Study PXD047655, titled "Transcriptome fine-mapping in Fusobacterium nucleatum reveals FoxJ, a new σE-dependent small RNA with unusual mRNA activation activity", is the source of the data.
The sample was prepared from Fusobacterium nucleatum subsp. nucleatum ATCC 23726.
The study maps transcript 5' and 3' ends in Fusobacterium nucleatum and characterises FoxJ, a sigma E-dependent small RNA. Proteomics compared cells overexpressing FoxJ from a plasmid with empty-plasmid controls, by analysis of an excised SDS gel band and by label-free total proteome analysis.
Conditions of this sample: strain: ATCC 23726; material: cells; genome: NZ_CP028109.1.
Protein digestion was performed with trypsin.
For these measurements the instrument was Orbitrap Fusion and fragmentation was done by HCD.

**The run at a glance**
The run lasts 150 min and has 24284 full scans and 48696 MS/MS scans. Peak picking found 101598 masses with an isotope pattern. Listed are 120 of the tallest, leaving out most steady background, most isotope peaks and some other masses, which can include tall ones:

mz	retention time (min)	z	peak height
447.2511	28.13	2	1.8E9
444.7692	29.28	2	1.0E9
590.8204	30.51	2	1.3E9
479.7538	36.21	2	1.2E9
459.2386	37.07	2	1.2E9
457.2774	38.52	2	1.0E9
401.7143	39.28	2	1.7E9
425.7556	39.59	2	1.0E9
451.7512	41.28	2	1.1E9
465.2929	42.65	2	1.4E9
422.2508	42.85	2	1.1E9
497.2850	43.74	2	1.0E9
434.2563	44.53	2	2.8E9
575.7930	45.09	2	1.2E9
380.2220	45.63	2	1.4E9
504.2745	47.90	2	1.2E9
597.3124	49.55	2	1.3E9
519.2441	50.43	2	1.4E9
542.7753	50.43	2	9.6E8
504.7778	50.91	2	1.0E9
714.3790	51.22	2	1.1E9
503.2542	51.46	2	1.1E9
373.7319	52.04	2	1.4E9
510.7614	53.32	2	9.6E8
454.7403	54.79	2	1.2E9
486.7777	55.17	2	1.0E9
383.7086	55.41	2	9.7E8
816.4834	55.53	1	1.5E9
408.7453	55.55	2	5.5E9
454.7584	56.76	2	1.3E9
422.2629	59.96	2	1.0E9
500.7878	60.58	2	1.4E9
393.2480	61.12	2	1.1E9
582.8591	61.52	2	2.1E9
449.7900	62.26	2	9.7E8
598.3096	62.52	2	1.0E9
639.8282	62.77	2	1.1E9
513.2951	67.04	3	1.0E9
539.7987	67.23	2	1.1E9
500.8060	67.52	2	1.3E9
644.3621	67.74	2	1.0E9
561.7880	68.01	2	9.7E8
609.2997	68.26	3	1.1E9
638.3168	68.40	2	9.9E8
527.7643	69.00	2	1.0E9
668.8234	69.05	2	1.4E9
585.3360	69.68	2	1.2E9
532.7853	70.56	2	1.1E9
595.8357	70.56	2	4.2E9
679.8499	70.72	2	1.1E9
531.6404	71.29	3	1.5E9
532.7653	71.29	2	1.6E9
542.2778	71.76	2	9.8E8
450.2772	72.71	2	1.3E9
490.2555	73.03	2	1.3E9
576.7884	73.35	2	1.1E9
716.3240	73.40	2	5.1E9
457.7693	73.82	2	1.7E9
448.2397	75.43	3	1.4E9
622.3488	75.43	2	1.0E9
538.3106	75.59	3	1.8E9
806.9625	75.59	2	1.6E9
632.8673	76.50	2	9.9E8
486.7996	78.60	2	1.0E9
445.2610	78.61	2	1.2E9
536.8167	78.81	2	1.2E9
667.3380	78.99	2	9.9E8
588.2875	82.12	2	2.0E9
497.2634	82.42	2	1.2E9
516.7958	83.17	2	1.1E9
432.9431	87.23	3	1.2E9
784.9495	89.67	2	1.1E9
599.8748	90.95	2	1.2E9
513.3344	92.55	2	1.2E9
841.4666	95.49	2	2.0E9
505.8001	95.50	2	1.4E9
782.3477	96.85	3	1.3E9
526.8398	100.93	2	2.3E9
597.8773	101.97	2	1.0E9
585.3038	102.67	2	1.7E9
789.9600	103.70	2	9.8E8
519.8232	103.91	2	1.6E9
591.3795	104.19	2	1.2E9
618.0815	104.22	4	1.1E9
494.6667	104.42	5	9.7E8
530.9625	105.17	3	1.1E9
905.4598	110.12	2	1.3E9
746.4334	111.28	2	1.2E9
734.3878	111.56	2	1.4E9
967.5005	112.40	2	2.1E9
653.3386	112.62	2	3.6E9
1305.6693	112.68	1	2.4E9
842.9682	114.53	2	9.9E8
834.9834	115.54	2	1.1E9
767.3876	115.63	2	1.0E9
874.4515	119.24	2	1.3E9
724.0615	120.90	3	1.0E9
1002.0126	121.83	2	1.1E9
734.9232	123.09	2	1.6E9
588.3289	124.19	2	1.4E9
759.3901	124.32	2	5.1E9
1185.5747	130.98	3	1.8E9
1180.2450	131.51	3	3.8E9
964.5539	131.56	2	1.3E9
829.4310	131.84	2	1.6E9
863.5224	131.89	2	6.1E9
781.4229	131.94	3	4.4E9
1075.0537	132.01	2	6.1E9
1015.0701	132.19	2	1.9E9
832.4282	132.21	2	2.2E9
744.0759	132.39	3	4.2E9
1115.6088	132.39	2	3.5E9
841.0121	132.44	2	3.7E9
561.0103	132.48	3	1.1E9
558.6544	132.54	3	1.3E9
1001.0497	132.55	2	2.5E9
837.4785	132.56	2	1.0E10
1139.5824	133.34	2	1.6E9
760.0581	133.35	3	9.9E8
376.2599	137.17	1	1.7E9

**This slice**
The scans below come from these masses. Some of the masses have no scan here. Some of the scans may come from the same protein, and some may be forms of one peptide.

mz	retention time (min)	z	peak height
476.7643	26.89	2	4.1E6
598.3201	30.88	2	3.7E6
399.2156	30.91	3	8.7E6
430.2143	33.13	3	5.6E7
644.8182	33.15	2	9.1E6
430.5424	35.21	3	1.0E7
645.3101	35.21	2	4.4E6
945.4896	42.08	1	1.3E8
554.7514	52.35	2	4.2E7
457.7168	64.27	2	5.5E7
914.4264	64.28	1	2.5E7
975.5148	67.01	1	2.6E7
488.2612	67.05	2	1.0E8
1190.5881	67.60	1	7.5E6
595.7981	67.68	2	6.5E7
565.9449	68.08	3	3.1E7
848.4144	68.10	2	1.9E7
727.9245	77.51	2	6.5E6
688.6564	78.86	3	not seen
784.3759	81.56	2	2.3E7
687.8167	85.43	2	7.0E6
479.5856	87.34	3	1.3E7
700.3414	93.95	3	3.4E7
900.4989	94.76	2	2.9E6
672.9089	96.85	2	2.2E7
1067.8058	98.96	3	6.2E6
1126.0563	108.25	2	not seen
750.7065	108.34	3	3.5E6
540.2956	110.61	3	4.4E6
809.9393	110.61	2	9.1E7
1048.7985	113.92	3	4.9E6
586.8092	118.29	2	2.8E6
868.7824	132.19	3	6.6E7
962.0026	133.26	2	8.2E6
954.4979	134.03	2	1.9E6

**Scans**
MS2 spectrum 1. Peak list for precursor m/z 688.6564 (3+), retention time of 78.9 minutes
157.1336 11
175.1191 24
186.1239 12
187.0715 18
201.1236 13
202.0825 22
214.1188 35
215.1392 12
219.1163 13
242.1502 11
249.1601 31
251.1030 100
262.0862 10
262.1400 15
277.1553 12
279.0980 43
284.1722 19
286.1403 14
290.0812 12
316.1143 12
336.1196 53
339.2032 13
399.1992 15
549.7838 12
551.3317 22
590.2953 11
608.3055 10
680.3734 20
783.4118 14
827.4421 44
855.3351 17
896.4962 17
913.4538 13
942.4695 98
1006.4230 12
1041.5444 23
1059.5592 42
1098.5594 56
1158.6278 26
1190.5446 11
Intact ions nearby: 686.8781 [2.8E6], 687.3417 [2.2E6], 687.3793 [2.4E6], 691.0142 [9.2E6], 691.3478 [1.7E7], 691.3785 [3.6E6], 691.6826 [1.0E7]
Best candidate: SNC(+57.02)EEGEVVYIIRDHDK with an M+1 precursor (90%)
Peak identities:
157.1336 11 ?
175.1191 24 ?
186.1239 12 ?
187.0715 18 ?
201.1236 13 ?
202.0825 22 b2
214.1188 35 ?
215.1392 12 ?
219.1163 13 ?
242.1502 11 ?
249.1601 31 ?
251.1030 100 ?
262.0862 10 ?
262.1400 15 y2
277.1553 12 ?
279.0980 43 ?
284.1722 19 ?
286.1403 14 ?
290.0812 12 ?
316.1143 12 ?
336.1196 53 ?
339.2032 13 ?
399.1992 15 y3
549.7838 12 ?
551.3317 22 ?
590.2953 11 ?
608.3055 10 ?
680.3734 20 ?
783.4118 14 y6
827.4421 44 ?
855.3351 17 ?
896.4962 17 y7
913.4538 13 ?
942.4695 98 ?
1006.4230 12 ?
1041.5444 23 y8-H2O
1059.5592 42 y8
1098.5594 56 ?
1158.6278 26 y9
1190.5446 11 ?

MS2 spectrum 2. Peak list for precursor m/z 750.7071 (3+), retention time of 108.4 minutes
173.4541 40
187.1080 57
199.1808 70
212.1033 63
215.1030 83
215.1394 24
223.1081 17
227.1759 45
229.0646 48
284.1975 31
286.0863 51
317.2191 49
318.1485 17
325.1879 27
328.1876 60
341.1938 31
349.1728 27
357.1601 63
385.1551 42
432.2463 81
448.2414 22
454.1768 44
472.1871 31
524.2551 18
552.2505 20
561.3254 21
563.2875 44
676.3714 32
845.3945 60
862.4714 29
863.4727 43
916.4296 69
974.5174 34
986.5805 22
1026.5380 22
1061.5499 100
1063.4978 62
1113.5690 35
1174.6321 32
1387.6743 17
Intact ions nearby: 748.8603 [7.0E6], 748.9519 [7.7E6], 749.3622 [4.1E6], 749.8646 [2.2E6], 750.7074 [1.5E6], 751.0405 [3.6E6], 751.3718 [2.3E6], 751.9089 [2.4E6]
Best candidate: ISFM(+15.99)GLPTPNIFAGGENFHGK (90%)
Peak identities:
173.4541 40 ?
187.1080 57 y2-NH3
199.1808 70 ?
212.1033 63 ?
215.1030 83 ?
215.1394 24 ?
223.1081 17 ?
227.1759 45 ?
229.0646 48 ?
284.1975 31 ?
286.0863 51 ?
317.2191 49 ?
318.1485 17 ?
325.1879 27 ?
328.1876 60 ?
341.1938 31 y3
349.1728 27 ?
357.1601 63 ?
385.1551 42 ?
432.2463 81 ?
448.2414 22 ?
454.1768 44 ?
472.1871 31 ?
524.2551 18 a5
552.2505 20 b5
561.3254 21 ?
563.2875 44 ?
676.3714 32 ?
845.3945 60 y8
862.4714 29 ?
863.4727 43 ?
916.4296 69 y9
974.5174 34 ?
986.5805 22 ?
1026.5380 22 ?
1061.5499 100 ?
1063.4978 62 y10
1113.5690 35 ?
1174.6321 32 ?
1387.6743 17 y13

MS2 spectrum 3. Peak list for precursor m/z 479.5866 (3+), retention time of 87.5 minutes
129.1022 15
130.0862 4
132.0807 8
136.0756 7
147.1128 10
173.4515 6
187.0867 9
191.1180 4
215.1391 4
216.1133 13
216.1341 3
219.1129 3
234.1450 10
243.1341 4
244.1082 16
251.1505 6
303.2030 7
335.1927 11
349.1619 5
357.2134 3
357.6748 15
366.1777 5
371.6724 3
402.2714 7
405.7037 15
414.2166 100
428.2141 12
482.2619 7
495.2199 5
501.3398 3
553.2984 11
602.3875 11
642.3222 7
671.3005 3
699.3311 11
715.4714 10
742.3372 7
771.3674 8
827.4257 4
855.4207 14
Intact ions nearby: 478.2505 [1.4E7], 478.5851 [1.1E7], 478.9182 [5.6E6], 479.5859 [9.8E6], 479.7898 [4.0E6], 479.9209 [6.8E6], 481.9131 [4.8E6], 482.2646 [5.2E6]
Best candidate: YLHLDEIAFTSK (99%)
Peak identities:
129.1022 15 y1-H2O
130.0862 4 y1-NH3
132.0807 8 ?
136.0756 7 immonium Y
147.1128 10 y1
173.4515 6 ?
187.0867 9 ?
191.1180 4 int AF-CO
215.1391 4 int EI-CO
216.1133 13 ?
216.1341 3 y2-H2O
219.1129 3 int AF
234.1450 10 y2
243.1341 4 int EI
244.1082 16 ?
251.1505 6 int LH
303.2030 7 ?
335.1927 11 y3
349.1619 5 ?
357.2134 3 ?
357.6748 15 ?
366.1777 5 int HLD
371.6724 3 ?
402.2714 7 ?
405.7037 15 ?
414.2166 100 b3
428.2141 12 ?
482.2619 7 y4
495.2199 5 int HLDE
501.3398 3 ?
553.2984 11 y5
602.3875 11 ?
642.3222 7 b5
671.3005 3 ?
699.3311 11 ?
715.4714 10 ?
742.3372 7 ?
771.3674 8 b6
827.4257 4 ?
855.4207 14 ?

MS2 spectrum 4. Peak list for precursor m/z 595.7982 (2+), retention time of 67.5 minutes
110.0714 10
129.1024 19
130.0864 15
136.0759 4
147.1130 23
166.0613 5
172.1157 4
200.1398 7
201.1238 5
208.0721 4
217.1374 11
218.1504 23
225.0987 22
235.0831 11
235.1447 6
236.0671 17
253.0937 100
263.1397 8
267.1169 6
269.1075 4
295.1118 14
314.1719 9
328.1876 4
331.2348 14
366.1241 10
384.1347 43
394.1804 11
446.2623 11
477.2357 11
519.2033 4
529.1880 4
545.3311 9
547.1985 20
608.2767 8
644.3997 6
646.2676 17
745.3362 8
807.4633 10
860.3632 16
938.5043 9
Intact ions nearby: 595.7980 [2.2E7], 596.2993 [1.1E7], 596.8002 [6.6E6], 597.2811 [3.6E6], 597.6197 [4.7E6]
Best candidate: DHMYVVDIAK (99%)
Peak identities:
110.0714 10 immonium H
129.1024 19 y1-H2O
130.0864 15 y1-NH3
136.0759 4 immonium Y
147.1130 23 y1
166.0613 5 ?
172.1157 4 ?
200.1398 7 y2-H2O
201.1238 5 y2-NH3
208.0721 4 ?
217.1374 11 ?
218.1504 23 y2
225.0987 22 a2
235.0831 11 b2-H2O
235.1447 6 int YV-CO
236.0671 17 ?
253.0937 100 b2
263.1397 8 int YV
267.1169 6 int MY-CO
269.1075 4 int HM
295.1118 14 int MY
314.1719 9 int VVD
328.1876 4 int VDI
331.2348 14 y3
366.1241 10 b3-H2O
384.1347 43 b3
394.1804 11 int MYV
446.2623 11 y4
477.2357 11 int YVVD
519.2033 4 a4
529.1880 4 b4-H2O
545.3311 9 y5
547.1985 20 b4
608.2767 8 ?
644.3997 6 y6
646.2676 17 b5
745.3362 8 b6
807.4633 10 y7
860.3632 16 b7
938.5043 9 y8

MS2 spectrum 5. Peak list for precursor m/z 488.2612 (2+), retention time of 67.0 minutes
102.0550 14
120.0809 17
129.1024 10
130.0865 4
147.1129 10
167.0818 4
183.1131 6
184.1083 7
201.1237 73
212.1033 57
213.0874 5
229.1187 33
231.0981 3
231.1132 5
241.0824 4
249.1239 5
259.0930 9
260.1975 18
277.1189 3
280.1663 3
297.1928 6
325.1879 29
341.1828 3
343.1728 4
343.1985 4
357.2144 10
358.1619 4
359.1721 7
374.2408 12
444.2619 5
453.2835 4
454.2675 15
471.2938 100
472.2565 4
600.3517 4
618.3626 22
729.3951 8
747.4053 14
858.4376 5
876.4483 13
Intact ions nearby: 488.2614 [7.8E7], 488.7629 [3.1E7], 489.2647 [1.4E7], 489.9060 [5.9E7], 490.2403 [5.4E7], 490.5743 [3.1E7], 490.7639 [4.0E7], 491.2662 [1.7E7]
Best candidate: VEEFPNLK (99%)
Peak identities:
102.0550 14 immonium E
120.0809 17 immonium F
129.1024 10 y1-H2O
130.0865 4 y1-NH3
147.1129 10 y1
167.0818 4 ?
183.1131 6 ?
184.1083 7 int PN-CO
201.1237 73 a2
212.1033 57 int PN
213.0874 5 ?
229.1187 33 b2
231.0981 3 int EE-CO
231.1132 5 ?
241.0824 4 int EE-H2O
249.1239 5 int EF-CO
259.0930 9 int EE
260.1975 18 y2
277.1189 3 int EF
280.1663 3 ?
297.1928 6 ?
325.1879 29 int PNL
341.1828 3 ?
343.1728 4 ?
343.1985 4 ?
357.2144 10 y3-NH3
358.1619 4 b3
359.1721 7 int FPN
374.2408 12 y3
444.2619 5 ?
453.2835 4 y4-H2O
454.2675 15 y4-NH3
471.2938 100 y4
472.2565 4 int FPNL
600.3517 4 ?
618.3626 22 y5
729.3951 8 y6-H2O
747.4053 14 y6
858.4376 5 y7-H2O
876.4483 13 y7

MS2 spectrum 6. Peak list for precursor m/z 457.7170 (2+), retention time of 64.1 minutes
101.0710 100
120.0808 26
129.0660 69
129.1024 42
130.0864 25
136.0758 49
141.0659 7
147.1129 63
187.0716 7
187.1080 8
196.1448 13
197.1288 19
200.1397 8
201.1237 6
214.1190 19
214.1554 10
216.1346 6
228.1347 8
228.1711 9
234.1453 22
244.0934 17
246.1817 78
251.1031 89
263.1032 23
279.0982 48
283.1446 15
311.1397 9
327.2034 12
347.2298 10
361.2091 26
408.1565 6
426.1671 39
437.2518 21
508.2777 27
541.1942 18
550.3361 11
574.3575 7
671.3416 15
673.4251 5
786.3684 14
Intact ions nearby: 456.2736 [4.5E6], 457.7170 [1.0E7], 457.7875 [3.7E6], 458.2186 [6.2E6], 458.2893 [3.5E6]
Best candidate: GADYFDVK (99%)
Peak identities:
101.0710 100 a2
120.0808 26 immonium F
129.0660 69 b2
129.1024 42 y1-H2O
130.0864 25 y1-NH3
136.0758 49 immonium Y
141.0659 7 ?
147.1129 63 y1
187.0716 7 int AD
187.1080 8 ?
196.1448 13 ?
197.1288 19 ?
200.1397 8 ?
201.1237 6 ?
214.1190 19 ?
214.1554 10 ?
216.1346 6 ?
228.1347 8 ?
228.1711 9 y2-H2O
234.1453 22 ?
244.0934 17 b3
246.1817 78 y2
251.1031 89 int DY-CO
263.1032 23 int FD
279.0982 48 int DY
283.1446 15 int YF-CO
311.1397 9 int YF
327.2034 12 ?
347.2298 10 ?
361.2091 26 y3
408.1565 6 ?
426.1671 39 int DYF
437.2518 21 ?
508.2777 27 y4
541.1942 18 int DYFD
550.3361 11 ?
574.3575 7 ?
671.3416 15 y5
673.4251 5 ?
786.3684 14 y6

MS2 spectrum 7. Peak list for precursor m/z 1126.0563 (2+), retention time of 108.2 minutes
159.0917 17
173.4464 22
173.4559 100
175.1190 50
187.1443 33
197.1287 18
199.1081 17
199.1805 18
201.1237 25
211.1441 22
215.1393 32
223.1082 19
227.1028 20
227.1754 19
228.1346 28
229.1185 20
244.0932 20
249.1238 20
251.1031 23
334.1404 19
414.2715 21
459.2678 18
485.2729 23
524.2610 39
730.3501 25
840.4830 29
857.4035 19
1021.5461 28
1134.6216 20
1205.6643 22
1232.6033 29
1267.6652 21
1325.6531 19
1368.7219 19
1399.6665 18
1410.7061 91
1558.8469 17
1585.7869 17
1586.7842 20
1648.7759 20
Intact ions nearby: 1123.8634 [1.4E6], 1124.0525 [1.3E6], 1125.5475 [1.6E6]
Best candidate: ISFM(+15.99)GLPTPNIFAGGENFHGK with an M+1 precursor (40%)
Peak identities:
159.0917 17 ?
173.4464 22 ?
173.4559 100 ?
175.1190 50 ?
187.1443 33 ?
197.1287 18 ?
199.1081 17 ?
199.1805 18 ?
201.1237 25 b2
211.1441 22 ?
215.1393 32 ?
223.1082 19 ?
227.1028 20 ?
227.1754 19 ?
228.1346 28 ?
229.1185 20 ?
244.0932 20 ?
249.1238 20 ?
251.1031 23 ?
334.1404 19 ?
414.2715 21 ?
459.2678 18 ?
485.2729 23 ?
524.2610 39 ?
730.3501 25 ?
840.4830 29 ?
857.4035 19 ?
1021.5461 28 ?
1134.6216 20 ?
1205.6643 22 ?
1232.6033 29 ?
1267.6652 21 ?
1325.6531 19 ?
1368.7219 19 ?
1399.6665 18 ?
1410.7061 91 ?
1558.8469 17 ?
1585.7869 17 y15
1586.7842 20 y15 iso1
1648.7759 20 b16

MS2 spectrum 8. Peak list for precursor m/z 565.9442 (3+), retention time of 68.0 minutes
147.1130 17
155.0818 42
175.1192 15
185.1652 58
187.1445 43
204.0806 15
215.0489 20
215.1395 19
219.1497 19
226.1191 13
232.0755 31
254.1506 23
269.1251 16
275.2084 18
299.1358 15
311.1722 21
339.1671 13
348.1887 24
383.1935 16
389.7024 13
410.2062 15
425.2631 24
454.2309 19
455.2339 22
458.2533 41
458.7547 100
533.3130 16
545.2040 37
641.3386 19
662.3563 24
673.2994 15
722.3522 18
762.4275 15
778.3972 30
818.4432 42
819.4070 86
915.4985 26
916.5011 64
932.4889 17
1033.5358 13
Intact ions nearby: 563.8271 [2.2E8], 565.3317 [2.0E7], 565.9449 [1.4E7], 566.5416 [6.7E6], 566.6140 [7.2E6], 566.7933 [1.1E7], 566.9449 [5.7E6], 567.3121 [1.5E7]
Best candidate: AC(+57.02)FVNATLPSNMDKK (99%)
Peak identities:
147.1130 17 y1
155.0818 42 ?
175.1192 15 ?
185.1652 58 ?
187.1445 43 ?
204.0806 15 a2
215.0489 20 ?
215.1395 19 ?
219.1497 19 ?
226.1191 13 ?
232.0755 31 b2
254.1506 23 ?
269.1251 16 ?
275.2084 18 y2
299.1358 15 int PSN
311.1722 21 ?
339.1671 13 ?
348.1887 24 ?
383.1935 16 ?
389.7024 13 ?
410.2062 15 y7++
425.2631 24 ?
454.2309 19 ?
455.2339 22 ?
458.2533 41 ?
458.7547 100 ?
533.3130 16 ?
545.2040 37 int PSNMD
641.3386 19 ?
662.3563 24 ?
673.2994 15 int PSNMDK
722.3522 18 y6
762.4275 15 ?
778.3972 30 ?
818.4432 42 ?
819.4070 86 y7
915.4985 26 ?
916.5011 64 ?
932.4889 17 y8
1033.5358 13 y9

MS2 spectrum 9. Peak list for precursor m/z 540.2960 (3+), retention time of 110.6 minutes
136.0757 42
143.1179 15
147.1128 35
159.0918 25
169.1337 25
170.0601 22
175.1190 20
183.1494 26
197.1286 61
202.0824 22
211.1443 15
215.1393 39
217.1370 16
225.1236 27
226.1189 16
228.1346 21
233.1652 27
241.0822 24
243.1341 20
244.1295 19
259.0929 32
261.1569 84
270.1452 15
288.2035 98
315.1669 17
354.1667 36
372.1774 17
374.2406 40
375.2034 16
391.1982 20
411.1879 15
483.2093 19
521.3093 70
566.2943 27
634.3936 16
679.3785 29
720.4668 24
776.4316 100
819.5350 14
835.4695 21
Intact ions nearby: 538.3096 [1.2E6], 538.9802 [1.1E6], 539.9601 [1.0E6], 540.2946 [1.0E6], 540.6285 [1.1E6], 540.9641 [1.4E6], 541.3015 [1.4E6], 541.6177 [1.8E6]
Best candidate: ELEELGLSNIFINK (99%)
Peak identities:
136.0757 42 ?
143.1179 15 ?
147.1128 35 y1
159.0918 25 ?
169.1337 25 ?
170.0601 22 ?
175.1190 20 ?
183.1494 26 ?
197.1286 61 ?
202.0824 22 ?
211.1443 15 ?
215.1393 39 a2
217.1370 16 ?
225.1236 27 b2-H2O
226.1189 16 ?
228.1346 21 ?
233.1652 27 ?
241.0822 24 ?
243.1341 20 b2
244.1295 19 y2-NH3
259.0929 32 ?
261.1569 84 y2
270.1452 15 ?
288.2035 98 ?
315.1669 17 int LSN
354.1667 36 b3-H2O
372.1774 17 b3
374.2406 40 y3
375.2034 16 int NIF
391.1982 20 ?
411.1879 15 ?
483.2093 19 b4-H2O
521.3093 70 y4
566.2943 27 ?
634.3936 16 y5
679.3785 29 ?
720.4668 24 ?
776.4316 100 ?
819.5350 14 ?
835.4695 21 y7

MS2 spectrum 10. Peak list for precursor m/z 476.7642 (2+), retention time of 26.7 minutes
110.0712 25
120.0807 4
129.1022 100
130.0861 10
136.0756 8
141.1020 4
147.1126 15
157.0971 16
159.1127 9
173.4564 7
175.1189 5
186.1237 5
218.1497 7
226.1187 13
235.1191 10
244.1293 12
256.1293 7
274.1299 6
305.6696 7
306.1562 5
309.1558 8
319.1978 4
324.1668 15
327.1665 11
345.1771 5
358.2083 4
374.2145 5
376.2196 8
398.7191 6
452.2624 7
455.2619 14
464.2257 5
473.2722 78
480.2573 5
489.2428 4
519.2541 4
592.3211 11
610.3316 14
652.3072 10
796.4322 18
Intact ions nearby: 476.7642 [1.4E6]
Best candidate: GVSVHPGTAK (99%)
Peak identities:
110.0712 25 immonium H
120.0807 4 ?
129.1022 100 a2
130.0861 10 y1-NH3
136.0756 8 ?
141.1020 4 ?
147.1126 15 y1
157.0971 16 b2
159.1127 9 ?
173.4564 7 ?
175.1189 5 ?
186.1237 5 ?
218.1497 7 y2
226.1187 13 b3-H2O
235.1191 10 int HP
244.1293 12 b3
256.1293 7 int PGT
274.1299 6 ?
305.6696 7 y6++
306.1562 5 int SVH-H2O
309.1558 8 ?
319.1978 4 y3
324.1668 15 int SVH
327.1665 11 int PGTA
345.1771 5 ?
358.2083 4 y4-H2O
374.2145 5 ?
376.2196 8 y4
398.7191 6 y8++
452.2624 7 a5
455.2619 14 y5-H2O
464.2257 5 ?
473.2722 78 y5
480.2573 5 b5
489.2428 4 ?
519.2541 4 ?
592.3211 11 y6-H2O
610.3316 14 y6
652.3072 10 ?
796.4322 18 y8

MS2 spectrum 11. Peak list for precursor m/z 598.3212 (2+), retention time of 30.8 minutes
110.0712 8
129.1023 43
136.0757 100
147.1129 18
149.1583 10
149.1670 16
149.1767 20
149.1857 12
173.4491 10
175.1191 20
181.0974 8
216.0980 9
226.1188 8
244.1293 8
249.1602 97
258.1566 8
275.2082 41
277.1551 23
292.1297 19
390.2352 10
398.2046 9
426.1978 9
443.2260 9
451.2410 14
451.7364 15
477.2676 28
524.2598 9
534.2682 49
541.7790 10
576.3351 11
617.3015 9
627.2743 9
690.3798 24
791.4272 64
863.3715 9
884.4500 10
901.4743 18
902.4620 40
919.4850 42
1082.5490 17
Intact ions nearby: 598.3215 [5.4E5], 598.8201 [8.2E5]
Best candidate: LYQTNVSDKK (99%)
Peak identities:
110.0712 8 ?
129.1023 43 y1-H2O
136.0757 100 immonium Y
147.1129 18 y1
149.1583 10 ?
149.1670 16 ?
149.1767 20 ?
149.1857 12 ?
173.4491 10 ?
175.1191 20 ?
181.0974 8 ?
216.0980 9 int TN
226.1188 8 ?
244.1293 8 int DK
249.1602 97 a2
258.1566 8 ?
275.2082 41 y2
277.1551 23 b2
292.1297 19 int YQ
390.2352 10 y3
398.2046 9 ?
426.1978 9 ?
443.2260 9 int QTNV
451.2410 14 y8-H2O++
451.7364 15 y8-NH3++
477.2676 28 y4
524.2598 9 ?
534.2682 49 ?
541.7790 10 y9++
576.3351 11 y5
617.3015 9 ?
627.2743 9 ?
690.3798 24 y6
791.4272 64 y7
863.3715 9 ?
884.4500 10 ?
901.4743 18 y8-H2O
902.4620 40 y8-NH3
919.4850 42 y8
1082.5490 17 y9

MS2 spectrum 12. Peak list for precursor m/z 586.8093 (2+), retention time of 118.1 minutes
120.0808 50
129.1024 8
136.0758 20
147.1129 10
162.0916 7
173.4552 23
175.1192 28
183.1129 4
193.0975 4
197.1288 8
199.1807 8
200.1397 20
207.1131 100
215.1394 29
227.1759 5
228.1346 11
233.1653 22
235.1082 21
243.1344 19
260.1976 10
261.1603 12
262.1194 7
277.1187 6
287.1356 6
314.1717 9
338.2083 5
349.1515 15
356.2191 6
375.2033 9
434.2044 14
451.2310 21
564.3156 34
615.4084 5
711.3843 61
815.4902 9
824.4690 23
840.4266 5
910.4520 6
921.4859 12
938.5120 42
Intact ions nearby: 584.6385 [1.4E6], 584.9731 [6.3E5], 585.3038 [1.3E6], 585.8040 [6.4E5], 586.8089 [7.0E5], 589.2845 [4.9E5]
Best candidate: SFNLFIFER (99%)
Peak identities:
120.0808 50 immonium F
129.1024 8 ?
136.0758 20 ?
147.1129 10 ?
162.0916 7 ?
173.4552 23 ?
175.1192 28 y1
183.1129 4 ?
193.0975 4 ?
197.1288 8 ?
199.1807 8 ?
200.1397 20 int NL-CO
207.1131 100 a2
215.1394 29 ?
227.1759 5 ?
228.1346 11 int NL
233.1653 22 int LF-CO
235.1082 21 b2
243.1344 19 ?
260.1976 10 ?
261.1603 12 int LF
262.1194 7 int FN
277.1187 6 int FE
287.1356 6 y2-NH3
314.1717 9 ?
338.2083 5 ?
349.1515 15 b3
356.2191 6 ?
375.2033 9 int FNL
434.2044 14 y3-NH3
451.2310 21 y3
564.3156 34 y4
615.4084 5 ?
711.3843 61 y5
815.4902 9 ?
824.4690 23 y6
840.4266 5 ?
910.4520 6 ?
921.4859 12 y7-NH3
938.5120 42 y7

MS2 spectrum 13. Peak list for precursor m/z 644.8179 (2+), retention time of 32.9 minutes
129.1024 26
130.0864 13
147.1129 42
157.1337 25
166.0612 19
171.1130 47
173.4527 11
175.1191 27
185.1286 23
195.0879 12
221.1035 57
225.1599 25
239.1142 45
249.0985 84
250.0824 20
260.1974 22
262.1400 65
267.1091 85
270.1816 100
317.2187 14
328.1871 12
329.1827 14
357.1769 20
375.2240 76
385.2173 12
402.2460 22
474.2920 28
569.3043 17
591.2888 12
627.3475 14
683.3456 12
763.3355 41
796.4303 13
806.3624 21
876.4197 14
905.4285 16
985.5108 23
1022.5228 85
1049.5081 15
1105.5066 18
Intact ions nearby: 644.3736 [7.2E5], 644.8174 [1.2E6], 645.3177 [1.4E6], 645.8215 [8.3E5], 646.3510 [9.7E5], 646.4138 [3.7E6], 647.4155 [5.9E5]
Best candidate: EHPEINHGDIK (98%)
Peak identities:
129.1024 26 y1-H2O
130.0864 13 y1-NH3
147.1129 42 y1
157.1337 25 ?
166.0612 19 ?
171.1130 47 ?
173.4527 11 ?
175.1191 27 ?
185.1286 23 ?
195.0879 12 ?
221.1035 57 ?
225.1599 25 ?
239.1142 45 a2
249.0985 84 b2-H2O
250.0824 20 ?
260.1974 22 y2
262.1400 65 ?
267.1091 85 b2
270.1816 100 ?
317.2187 14 ?
328.1871 12 ?
329.1827 14 ?
357.1769 20 int EIN
375.2240 76 y3
385.2173 12 ?
402.2460 22 ?
474.2920 28 ?
569.3043 17 y5
591.2888 12 int PEINH
627.3475 14 ?
683.3456 12 y6
763.3355 41 ?
796.4303 13 y7
806.3624 21 ?
876.4197 14 ?
905.4285 16 ?
985.5108 23 ?
1022.5228 85 y9
1049.5081 15 ?
1105.5066 18 ?

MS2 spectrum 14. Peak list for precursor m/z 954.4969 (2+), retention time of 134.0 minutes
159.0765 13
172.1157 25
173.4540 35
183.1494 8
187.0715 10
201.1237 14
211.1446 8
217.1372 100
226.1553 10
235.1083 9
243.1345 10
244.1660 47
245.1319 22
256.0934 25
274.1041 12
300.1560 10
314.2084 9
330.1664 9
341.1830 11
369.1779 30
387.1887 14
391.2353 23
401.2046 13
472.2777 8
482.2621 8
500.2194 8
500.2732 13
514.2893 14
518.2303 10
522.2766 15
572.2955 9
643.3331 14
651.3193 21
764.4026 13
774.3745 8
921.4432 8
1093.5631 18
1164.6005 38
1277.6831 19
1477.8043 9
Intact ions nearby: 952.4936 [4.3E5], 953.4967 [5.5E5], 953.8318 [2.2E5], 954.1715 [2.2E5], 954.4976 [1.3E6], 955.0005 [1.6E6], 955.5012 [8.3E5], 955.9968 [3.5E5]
Best candidate: MIN(+0.98)ASLIASEIIEMFPK (98%)
Peak identities:
159.0765 13 int AS
172.1157 25 ?
173.4540 35 ?
183.1494 8 ?
187.0715 10 int N(+0.98)A
201.1237 14 int SL
211.1446 8 ?
217.1372 100 a2
226.1553 10 y2-H2O
235.1083 9 ?
243.1345 10 int EI
244.1660 47 y2
245.1319 22 b2
256.0934 25 int N(+0.98)AS-H2O
274.1041 12 int N(+0.98)AS
300.1560 10 int IN(+0.98)A
314.2084 9 int SLI
330.1664 9 int SEI
341.1830 11 ?
369.1779 30 ?
387.1887 14 int IN(+0.98)AS
391.2353 23 y3
401.2046 13 int IASE
472.2777 8 ?
482.2621 8 ?
500.2194 8 b5-H2O
500.2732 13 ?
514.2893 14 ?
518.2303 10 b5
522.2766 15 y4
572.2955 9 ?
643.3331 14 ?
651.3193 21 y5
764.4026 13 y6
774.3745 8 ?
921.4432 8 ?
1093.5631 18 y9
1164.6005 38 y10
1277.6831 19 y11
1477.8043 9 y13

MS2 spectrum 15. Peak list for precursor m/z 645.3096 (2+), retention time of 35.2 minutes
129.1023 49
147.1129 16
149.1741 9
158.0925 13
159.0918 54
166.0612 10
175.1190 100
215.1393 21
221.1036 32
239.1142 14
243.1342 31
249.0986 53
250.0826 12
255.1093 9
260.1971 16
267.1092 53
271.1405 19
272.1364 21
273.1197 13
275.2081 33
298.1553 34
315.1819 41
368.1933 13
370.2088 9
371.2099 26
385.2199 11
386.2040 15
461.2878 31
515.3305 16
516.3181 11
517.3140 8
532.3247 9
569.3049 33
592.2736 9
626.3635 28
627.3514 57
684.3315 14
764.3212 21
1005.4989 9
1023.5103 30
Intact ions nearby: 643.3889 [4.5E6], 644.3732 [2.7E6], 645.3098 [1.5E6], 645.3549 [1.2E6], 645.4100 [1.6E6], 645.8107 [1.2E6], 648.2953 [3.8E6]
Against scan 13, this peptide measures about 0.98 Da heavier. The peaks in common include that scan's b2, y1, y2 and y5. Shifted by that mass: scan 13's y6 to 684.3315, y9 to 1023.5103.
Best candidate: EHPEIN(+0.98)HGDIK (99%)
Peak identities:
129.1023 49 y1-H2O
147.1129 16 y1
149.1741 9 ?
158.0925 13 ?
159.0918 54 ?
166.0612 10 ?
175.1190 100 ?
215.1393 21 ?
221.1036 32 ?
239.1142 14 a2
243.1342 31 ?
249.0986 53 b2-H2O
250.0826 12 ?
255.1093 9 ?
260.1971 16 y2
267.1092 53 b2
271.1405 19 ?
272.1364 21 ?
273.1197 13 ?
275.2081 33 ?
298.1553 34 ?
315.1819 41 ?
368.1933 13 ?
370.2088 9 ?
371.2099 26 ?
385.2199 11 ?
386.2040 15 ?
461.2878 31 ?
515.3305 16 ?
516.3181 11 ?
517.3140 8 ?
532.3247 9 ?
569.3049 33 y5
592.2736 9 int PEIN(+0.98)H
626.3635 28 ?
627.3514 57 ?
684.3315 14 y6
764.3212 21 ?
1005.4989 9 y9-H2O
1023.5103 30 y9

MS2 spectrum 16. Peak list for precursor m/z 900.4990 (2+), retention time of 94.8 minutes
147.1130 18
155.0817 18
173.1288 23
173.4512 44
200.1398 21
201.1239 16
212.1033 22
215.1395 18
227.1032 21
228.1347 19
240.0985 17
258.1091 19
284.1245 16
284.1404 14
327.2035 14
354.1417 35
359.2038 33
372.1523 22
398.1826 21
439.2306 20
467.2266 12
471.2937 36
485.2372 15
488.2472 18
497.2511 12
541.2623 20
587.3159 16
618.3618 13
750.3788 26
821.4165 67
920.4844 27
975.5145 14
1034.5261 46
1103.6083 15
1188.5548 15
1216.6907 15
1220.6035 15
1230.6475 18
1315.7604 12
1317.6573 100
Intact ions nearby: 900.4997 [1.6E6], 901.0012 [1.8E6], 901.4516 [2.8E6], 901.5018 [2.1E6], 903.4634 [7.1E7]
Against scan 5, this peptide measures about 824.48 Da heavier. Recurring here: that scan's y1, y4 and y5.
Best candidate: EQNIVLKVEEFPNLK (99%)
Peak identities:
147.1130 18 y1
155.0817 18 ?
173.1288 23 ?
173.4512 44 ?
200.1398 21 ?
201.1239 16 ?
212.1033 22 ?
215.1395 18 ?
227.1032 21 ?
228.1347 19 ?
240.0985 17 b2-H2O
258.1091 19 b2
284.1245 16 ?
284.1404 14 ?
327.2035 14 int NIV
354.1417 35 b3-H2O
359.2038 33 ?
372.1523 22 b3
398.1826 21 ?
439.2306 20 ?
467.2266 12 b4-H2O
471.2937 36 y4
485.2372 15 b4
488.2472 18 ?
497.2511 12 ?
541.2623 20 ?
587.3159 16 ?
618.3618 13 y5
750.3788 26 ?
821.4165 67 ?
920.4844 27 ?
975.5145 14 y8
1034.5261 46 ?
1103.6083 15 y9
1188.5548 15 ?
1216.6907 15 y10
1220.6035 15 ?
1230.6475 18 ?
1315.7604 12 y11
1317.6573 100 ?

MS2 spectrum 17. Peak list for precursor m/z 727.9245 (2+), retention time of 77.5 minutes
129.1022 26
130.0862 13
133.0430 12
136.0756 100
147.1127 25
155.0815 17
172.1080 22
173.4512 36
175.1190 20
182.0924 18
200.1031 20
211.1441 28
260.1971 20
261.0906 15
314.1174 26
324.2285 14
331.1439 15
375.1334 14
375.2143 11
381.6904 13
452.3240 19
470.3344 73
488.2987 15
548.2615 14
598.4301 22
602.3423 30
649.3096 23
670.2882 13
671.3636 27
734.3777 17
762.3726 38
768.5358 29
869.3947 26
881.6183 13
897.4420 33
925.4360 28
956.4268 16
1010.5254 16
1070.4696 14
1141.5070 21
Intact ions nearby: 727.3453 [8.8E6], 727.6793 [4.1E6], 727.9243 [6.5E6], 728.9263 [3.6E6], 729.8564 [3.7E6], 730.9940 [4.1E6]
Best candidate: QAMENLGIKPLIK (99%)
Peak identities:
129.1022 26 y1-H2O
130.0862 13 y1-NH3
133.0430 12 ?
136.0756 100 ?
147.1127 25 y1
155.0815 17 ?
172.1080 22 a2
173.4512 36 ?
175.1190 20 ?
182.0924 18 b2-H2O
200.1031 20 b2
211.1441 28 ?
260.1971 20 y2
261.0906 15 ?
314.1174 26 b3-NH3
324.2285 14 int PLI
331.1439 15 b3
375.1334 14 int MEN
375.2143 11 ?
381.6904 13 ?
452.3240 19 y4-H2O
470.3344 73 y4
488.2987 15 ?
548.2615 14 ?
598.4301 22 y5
602.3423 30 ?
649.3096 23 ?
670.2882 13 b6-NH3
671.3636 27 ?
734.3777 17 ?
762.3726 38 ?
768.5358 29 y7
869.3947 26 ?
881.6183 13 y8
897.4420 33 ?
925.4360 28 ?
956.4268 16 ?
1010.5254 16 ?
1070.4696 14 ?
1141.5070 21 ?

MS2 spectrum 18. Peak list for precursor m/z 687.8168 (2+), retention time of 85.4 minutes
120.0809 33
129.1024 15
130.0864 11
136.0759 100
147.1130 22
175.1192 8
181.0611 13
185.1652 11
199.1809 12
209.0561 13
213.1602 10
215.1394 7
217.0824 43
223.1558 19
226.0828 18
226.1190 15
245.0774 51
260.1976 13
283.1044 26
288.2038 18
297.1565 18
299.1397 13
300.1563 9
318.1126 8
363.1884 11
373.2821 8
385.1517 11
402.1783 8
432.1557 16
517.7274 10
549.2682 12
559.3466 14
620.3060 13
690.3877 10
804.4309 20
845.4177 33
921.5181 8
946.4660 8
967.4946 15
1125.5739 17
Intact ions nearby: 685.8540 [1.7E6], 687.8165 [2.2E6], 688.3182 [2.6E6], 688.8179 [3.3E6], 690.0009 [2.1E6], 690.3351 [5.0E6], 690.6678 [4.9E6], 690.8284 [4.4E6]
Best candidate: DEYYNMGEIIK (99%)
Peak identities:
120.0809 33 ?
129.1024 15 y1-H2O
130.0864 11 y1-NH3
136.0759 100 immonium Y
147.1130 22 y1
175.1192 8 ?
181.0611 13 ?
185.1652 11 ?
199.1809 12 ?
209.0561 13 ?
213.1602 10 ?
215.1394 7 ?
217.0824 43 a2
223.1558 19 ?
226.0828 18 ?
226.1190 15 ?
245.0774 51 b2
260.1976 13 y2
283.1044 26 ?
288.2038 18 ?
297.1565 18 ?
299.1397 13 ?
300.1563 9 int GEI
318.1126 8 int MGE
363.1884 11 ?
373.2821 8 y3
385.1517 11 ?
402.1783 8 ?
432.1557 16 int NMGE
517.7274 10 ?
549.2682 12 ?
559.3466 14 y5
620.3060 13 ?
690.3877 10 y6
804.4309 20 y7
845.4177 33 ?
921.5181 8 ?
946.4660 8 ?
967.4946 15 y8
1125.5739 17 ?

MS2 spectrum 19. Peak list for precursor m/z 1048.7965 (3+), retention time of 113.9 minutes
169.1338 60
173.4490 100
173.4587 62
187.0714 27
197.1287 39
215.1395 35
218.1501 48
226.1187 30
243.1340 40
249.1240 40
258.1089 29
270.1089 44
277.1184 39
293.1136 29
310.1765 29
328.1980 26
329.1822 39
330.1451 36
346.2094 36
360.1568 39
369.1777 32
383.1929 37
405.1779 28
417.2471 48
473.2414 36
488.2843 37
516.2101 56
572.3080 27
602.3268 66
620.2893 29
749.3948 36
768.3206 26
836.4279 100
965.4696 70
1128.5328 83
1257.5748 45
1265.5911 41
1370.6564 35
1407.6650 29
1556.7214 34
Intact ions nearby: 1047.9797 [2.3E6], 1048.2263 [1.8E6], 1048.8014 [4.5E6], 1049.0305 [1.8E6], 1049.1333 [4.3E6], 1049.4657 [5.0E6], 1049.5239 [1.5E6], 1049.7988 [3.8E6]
Best candidate: EFAADYAYTMDGGPVGELEYESFNAAQAK (99%)
Peak identities:
169.1338 60 int PV-CO
173.4490 100 ?
173.4587 62 ?
187.0714 27 int AD
197.1287 39 int PV
215.1395 35 int EL-CO
218.1501 48 y2
226.1187 30 ?
243.1340 40 int EL
249.1240 40 a2
258.1089 29 int AAD
270.1089 44 ?
277.1184 39 b2
293.1136 29 int EY
310.1765 29 ?
328.1980 26 y3-H2O
329.1822 39 y3-NH3
330.1451 36 b3-H2O
346.2094 36 y3
360.1568 39 ?
369.1777 32 ?
383.1929 37 int PVGE
405.1779 28 int FAAD
417.2471 48 y4
473.2414 36 ?
488.2843 37 y5
516.2101 56 b5-H2O
572.3080 27 ?
602.3268 66 y6
620.2893 29 y11-H2O++
749.3948 36 y7
768.3206 26 b7
836.4279 100 y8
965.4696 70 y9
1128.5328 83 y10
1257.5748 45 y11
1265.5911 41 ?
1370.6564 35 y12
1407.6650 29 ?
1556.7214 34 y14

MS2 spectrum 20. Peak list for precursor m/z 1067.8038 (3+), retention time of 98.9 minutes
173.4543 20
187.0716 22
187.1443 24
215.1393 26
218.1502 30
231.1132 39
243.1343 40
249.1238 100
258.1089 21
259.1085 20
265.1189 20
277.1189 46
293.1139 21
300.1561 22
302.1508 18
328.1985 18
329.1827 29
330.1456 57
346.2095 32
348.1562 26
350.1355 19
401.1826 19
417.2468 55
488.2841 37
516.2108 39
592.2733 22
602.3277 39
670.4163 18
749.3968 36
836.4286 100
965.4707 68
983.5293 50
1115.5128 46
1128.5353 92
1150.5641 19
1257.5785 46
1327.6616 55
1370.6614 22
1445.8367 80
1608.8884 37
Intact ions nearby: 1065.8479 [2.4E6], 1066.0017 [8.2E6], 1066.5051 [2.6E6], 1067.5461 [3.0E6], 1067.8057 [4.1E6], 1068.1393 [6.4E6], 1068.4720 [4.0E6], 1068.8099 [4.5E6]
Best candidate: unassigned

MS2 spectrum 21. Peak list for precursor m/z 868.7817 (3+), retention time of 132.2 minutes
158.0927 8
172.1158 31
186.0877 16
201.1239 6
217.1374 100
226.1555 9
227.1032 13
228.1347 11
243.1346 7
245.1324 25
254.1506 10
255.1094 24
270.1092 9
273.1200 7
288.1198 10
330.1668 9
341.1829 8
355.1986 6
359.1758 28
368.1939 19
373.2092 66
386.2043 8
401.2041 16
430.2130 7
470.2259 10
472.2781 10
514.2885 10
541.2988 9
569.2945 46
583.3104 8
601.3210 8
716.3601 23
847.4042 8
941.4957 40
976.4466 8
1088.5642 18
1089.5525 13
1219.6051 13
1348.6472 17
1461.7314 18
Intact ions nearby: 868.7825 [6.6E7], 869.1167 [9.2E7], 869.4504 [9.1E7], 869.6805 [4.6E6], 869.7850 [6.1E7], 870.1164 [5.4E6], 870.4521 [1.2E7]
Best candidate: MINASLIASEIIEMFPKDEVPEK (99%)
Peak identities:
158.0927 8 int NA-CO
172.1158 31 ?
186.0877 16 int NA
201.1239 6 int SL
217.1374 100 a2
226.1555 9 int PK
227.1032 13 int PE
228.1347 11 int IN
243.1346 7 int EI
245.1324 25 b2
254.1506 10 ?
255.1094 24 int NAS-H2O
270.1092 9 int ASE-H2O
273.1200 7 int NAS
288.1198 10 int ASE
330.1668 9 int SEI
341.1829 8 int PKD
355.1986 6 y3-H2O
359.1758 28 b3
368.1939 19 ?
373.2092 66 y3
386.2043 8 int INAS
401.2041 16 int IASE
430.2130 7 b4
470.2259 10 int PKDE
472.2781 10 y4
514.2885 10 ?
541.2988 9 ?
569.2945 46 int PKDEV
583.3104 8 y5-H2O
601.3210 8 y5
716.3601 23 ?
847.4042 8 ?
941.4957 40 y8
976.4466 8 ?
1088.5642 18 y9
1089.5525 13 ?
1219.6051 13 y10
1348.6472 17 y11
1461.7314 18 y12

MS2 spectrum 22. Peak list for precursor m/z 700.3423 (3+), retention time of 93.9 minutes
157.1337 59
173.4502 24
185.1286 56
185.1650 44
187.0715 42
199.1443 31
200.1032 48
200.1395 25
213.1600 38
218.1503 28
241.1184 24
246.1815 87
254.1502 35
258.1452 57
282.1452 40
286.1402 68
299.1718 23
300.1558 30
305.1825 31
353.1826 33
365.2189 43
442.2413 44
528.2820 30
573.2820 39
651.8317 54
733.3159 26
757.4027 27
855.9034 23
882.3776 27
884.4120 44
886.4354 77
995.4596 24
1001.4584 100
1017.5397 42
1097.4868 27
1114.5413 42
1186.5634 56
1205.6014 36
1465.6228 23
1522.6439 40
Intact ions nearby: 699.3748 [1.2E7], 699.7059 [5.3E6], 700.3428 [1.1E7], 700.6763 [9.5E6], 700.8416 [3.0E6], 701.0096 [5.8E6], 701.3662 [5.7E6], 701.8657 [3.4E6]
Best candidate: IAFGPDEEIGRGADYFDVK (60%)
Peak identities:
157.1337 59 a2
173.4502 24 ?
185.1286 56 b2
185.1650 44 ?
187.0715 42 ?
199.1443 31 ?
200.1032 48 ?
200.1395 25 ?
213.1600 38 ?
218.1503 28 ?
241.1184 24 ?
246.1815 87 y2
254.1502 35 ?
258.1452 57 ?
282.1452 40 ?
286.1402 68 ?
299.1718 23 ?
300.1558 30 ?
305.1825 31 ?
353.1826 33 ?
365.2189 43 ?
442.2413 44 ?
528.2820 30 ?
573.2820 39 ?
651.8317 54 ?
733.3159 26 ?
757.4027 27 ?
855.9034 23 y15++
882.3776 27 ?
884.4120 44 y16++
886.4354 77 ?
995.4596 24 ?
1001.4584 100 ?
1017.5397 42 ?
1097.4868 27 ?
1114.5413 42 ?
1186.5634 56 ?
1205.6014 36 ?
1465.6228 23 ?
1522.6439 40 ?

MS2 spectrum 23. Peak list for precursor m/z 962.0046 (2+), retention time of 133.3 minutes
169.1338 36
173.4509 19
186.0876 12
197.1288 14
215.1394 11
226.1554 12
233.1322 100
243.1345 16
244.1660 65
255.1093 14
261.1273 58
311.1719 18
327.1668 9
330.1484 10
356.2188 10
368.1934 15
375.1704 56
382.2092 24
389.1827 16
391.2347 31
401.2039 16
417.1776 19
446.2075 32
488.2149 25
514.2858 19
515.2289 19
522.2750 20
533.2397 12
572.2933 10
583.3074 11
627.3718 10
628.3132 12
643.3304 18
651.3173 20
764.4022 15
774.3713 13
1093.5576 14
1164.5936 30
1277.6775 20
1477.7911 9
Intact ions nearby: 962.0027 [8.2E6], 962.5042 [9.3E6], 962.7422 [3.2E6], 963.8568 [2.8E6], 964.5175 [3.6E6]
Relative to scan 14, the neutral mass is about 15.02 Da heavier. The peaks in common include scan 14's y3, y4, y5, y6, y9, y10, y11 and y13. Moved by the same mass: that scan's b5 to 533.2397.
Best candidate: M(+15.99)INASLIASEIIEMFPK (99%)
Peak identities:
169.1338 36 ?
173.4509 19 ?
186.0876 12 int NA
197.1288 14 b2-CH4SO
215.1394 11 int EI-CO
226.1554 12 y2-H2O
233.1322 100 a2
243.1345 16 int EI
244.1660 65 y2
255.1093 14 ?
261.1273 58 b2
311.1719 18 b3-CH4SO
327.1668 9 ?
330.1484 10 ?
356.2188 10 int EII
368.1934 15 ?
375.1704 56 b3
382.2092 24 b4-CH4SO
389.1827 16 ?
391.2347 31 y3
401.2039 16 int IASE
417.1776 19 ?
446.2075 32 b4
488.2149 25 ?
514.2858 19 ?
515.2289 19 b5-H2O
522.2750 20 y4
533.2397 12 b5
572.2933 10 ?
583.3074 11 ?
627.3718 10 ?
628.3132 12 b6-H2O
643.3304 18 ?
651.3173 20 y5
764.4022 15 y6
774.3713 13 ?
1093.5576 14 y9
1164.5936 30 y10
1277.6775 20 y11
1477.7911 9 y13

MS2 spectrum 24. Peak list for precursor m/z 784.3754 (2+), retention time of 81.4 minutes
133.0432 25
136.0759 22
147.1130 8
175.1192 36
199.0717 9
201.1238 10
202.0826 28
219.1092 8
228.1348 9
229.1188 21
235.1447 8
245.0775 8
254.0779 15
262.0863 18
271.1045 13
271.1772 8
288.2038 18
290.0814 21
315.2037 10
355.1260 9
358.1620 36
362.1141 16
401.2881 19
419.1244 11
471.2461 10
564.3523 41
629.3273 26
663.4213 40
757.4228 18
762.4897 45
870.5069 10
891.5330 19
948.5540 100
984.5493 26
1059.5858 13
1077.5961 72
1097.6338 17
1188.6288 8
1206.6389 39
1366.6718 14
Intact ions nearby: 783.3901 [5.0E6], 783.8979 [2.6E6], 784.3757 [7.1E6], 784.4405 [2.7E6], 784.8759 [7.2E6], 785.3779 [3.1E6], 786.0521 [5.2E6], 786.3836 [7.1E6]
Best candidate: SNC(+57.02)EEGEVVYIIR (99%)
Peak identities:
133.0432 25 immonium C(cam)
136.0759 22 immonium Y
147.1130 8 ?
175.1192 36 y1
199.0717 9 ?
201.1238 10 ?
202.0826 28 b2
219.1092 8 ?
228.1348 9 ?
229.1188 21 ?
235.1447 8 ?
245.0775 8 ?
254.0779 15 ?
262.0863 18 int C(+57.02)E-CO
271.1045 13 ?
271.1772 8 y2-NH3
288.2038 18 y2
290.0814 21 int C(+57.02)E
315.2037 10 ?
355.1260 9 ?
358.1620 36 ?
362.1141 16 b3
401.2881 19 y3
419.1244 11 int C(+57.02)EE
471.2461 10 ?
564.3523 41 y4
629.3273 26 ?
663.4213 40 y5
757.4228 18 ?
762.4897 45 y6
870.5069 10 ?
891.5330 19 y7
948.5540 100 y8
984.5493 26 ?
1059.5858 13 y9-H2O
1077.5961 72 y9
1097.6338 17 ?
1188.6288 8 y10-H2O
1206.6389 39 y10
1366.6718 14 y11
Looks chimeric with: IDEIINIKPEIDR, charge 2, m/z 784.44; its peaks: 229.1188 is b2, 358.1620 is b3, 471.2461 is b4, 629.3273 is y5, 757.4228 is y6, 870.5069 is y7, 984.5493 is y8, 1097.6338 is y9

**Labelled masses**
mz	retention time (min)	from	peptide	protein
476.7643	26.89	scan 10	GVSVHPGTAK	pepT
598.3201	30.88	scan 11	LYQTNVSDKK	Uncharacterized protein (D5RA25)
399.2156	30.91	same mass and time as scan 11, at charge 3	LYQTNVSDKK	Uncharacterized protein (D5RA25)
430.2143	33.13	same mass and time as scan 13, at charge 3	EHPEINHGDIK	a variant or close relative of pepT
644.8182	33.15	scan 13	EHPEINHGDIK	a variant or close relative of pepT
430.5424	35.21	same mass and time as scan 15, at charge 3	EHPEIN(+0.98)HGDIK	a variant or close relative of pepT
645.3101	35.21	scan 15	EHPEIN(+0.98)HGDIK	a variant or close relative of pepT
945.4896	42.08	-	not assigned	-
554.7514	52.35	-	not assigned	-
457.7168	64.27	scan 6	GADYFDVK	pepT
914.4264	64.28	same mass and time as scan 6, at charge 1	GADYFDVK	pepT
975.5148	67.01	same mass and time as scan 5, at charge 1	VEEFPNLK	pepT
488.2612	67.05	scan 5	VEEFPNLK	pepT
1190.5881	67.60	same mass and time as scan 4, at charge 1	DHMYVVDIAK	pepT
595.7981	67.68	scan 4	DHMYVVDIAK	pepT
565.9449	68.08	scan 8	AC(+57.02)FVNATLPSNMDKK	a variant or close relative of pepT
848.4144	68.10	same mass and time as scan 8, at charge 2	AC(+57.02)FVNATLPSNMDKK	a variant or close relative of pepT
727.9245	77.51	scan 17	QAMENLGIKPLIK	pepT
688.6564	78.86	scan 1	SNC(+57.02)EEGEVVYIIRDHDK with an M+1 precursor	pepT
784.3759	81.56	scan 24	SNC(+57.02)EEGEVVYIIR	pepT
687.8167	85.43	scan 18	DEYYNMGEIIK	pepT
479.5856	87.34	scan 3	YLHLDEIAFTSK	Uncharacterized protein (D5RA25)
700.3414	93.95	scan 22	IAFGPDEEIGRGADYFDVK (uncertain)	pepT, if the peptide is right
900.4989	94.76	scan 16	EQNIVLKVEEFPNLK	pepT
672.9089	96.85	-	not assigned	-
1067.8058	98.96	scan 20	not assigned	-
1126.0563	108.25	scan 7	ISFM(+15.99)GLPTPNIFAGGENFHGK with an M+1 precursor (only a guess)	pepT, if the peptide is right
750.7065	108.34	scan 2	ISFM(+15.99)GLPTPNIFAGGENFHGK	pepT
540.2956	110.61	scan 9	ELEELGLSNIFINK	pepT
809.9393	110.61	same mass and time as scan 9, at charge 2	ELEELGLSNIFINK	pepT
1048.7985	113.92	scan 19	EFAADYAYTMDGGPVGELEYESFNAAQAK	a variant or close relative of pepT
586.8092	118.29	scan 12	SFNLFIFER	Uncharacterized protein (D5RA25)
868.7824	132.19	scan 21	MINASLIASEIIEMFPKDEVPEK	pepT
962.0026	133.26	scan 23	M(+15.99)INASLIASEIIEMFPK	pepT
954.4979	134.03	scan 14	MIN(+0.98)ASLIASEIIEMFPK	pepT

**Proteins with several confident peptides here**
- Scans 1, 2, 4, 5, 6, 8, 9, 10, 13, 14, 15, 16, 17, 18, 19, 21, 23 and 24: 16 peptides of Peptidase T (pepT, P58794) or of its close relatives. Scans 7 and 22 may belong here too.
- Scans 3, 11 and 12: 3 peptides of Uncharacterized protein (HMPREF0397_0060, D5RA25). These scans cover residues 2-10, 64-75 and 220-229 of its 256 residues.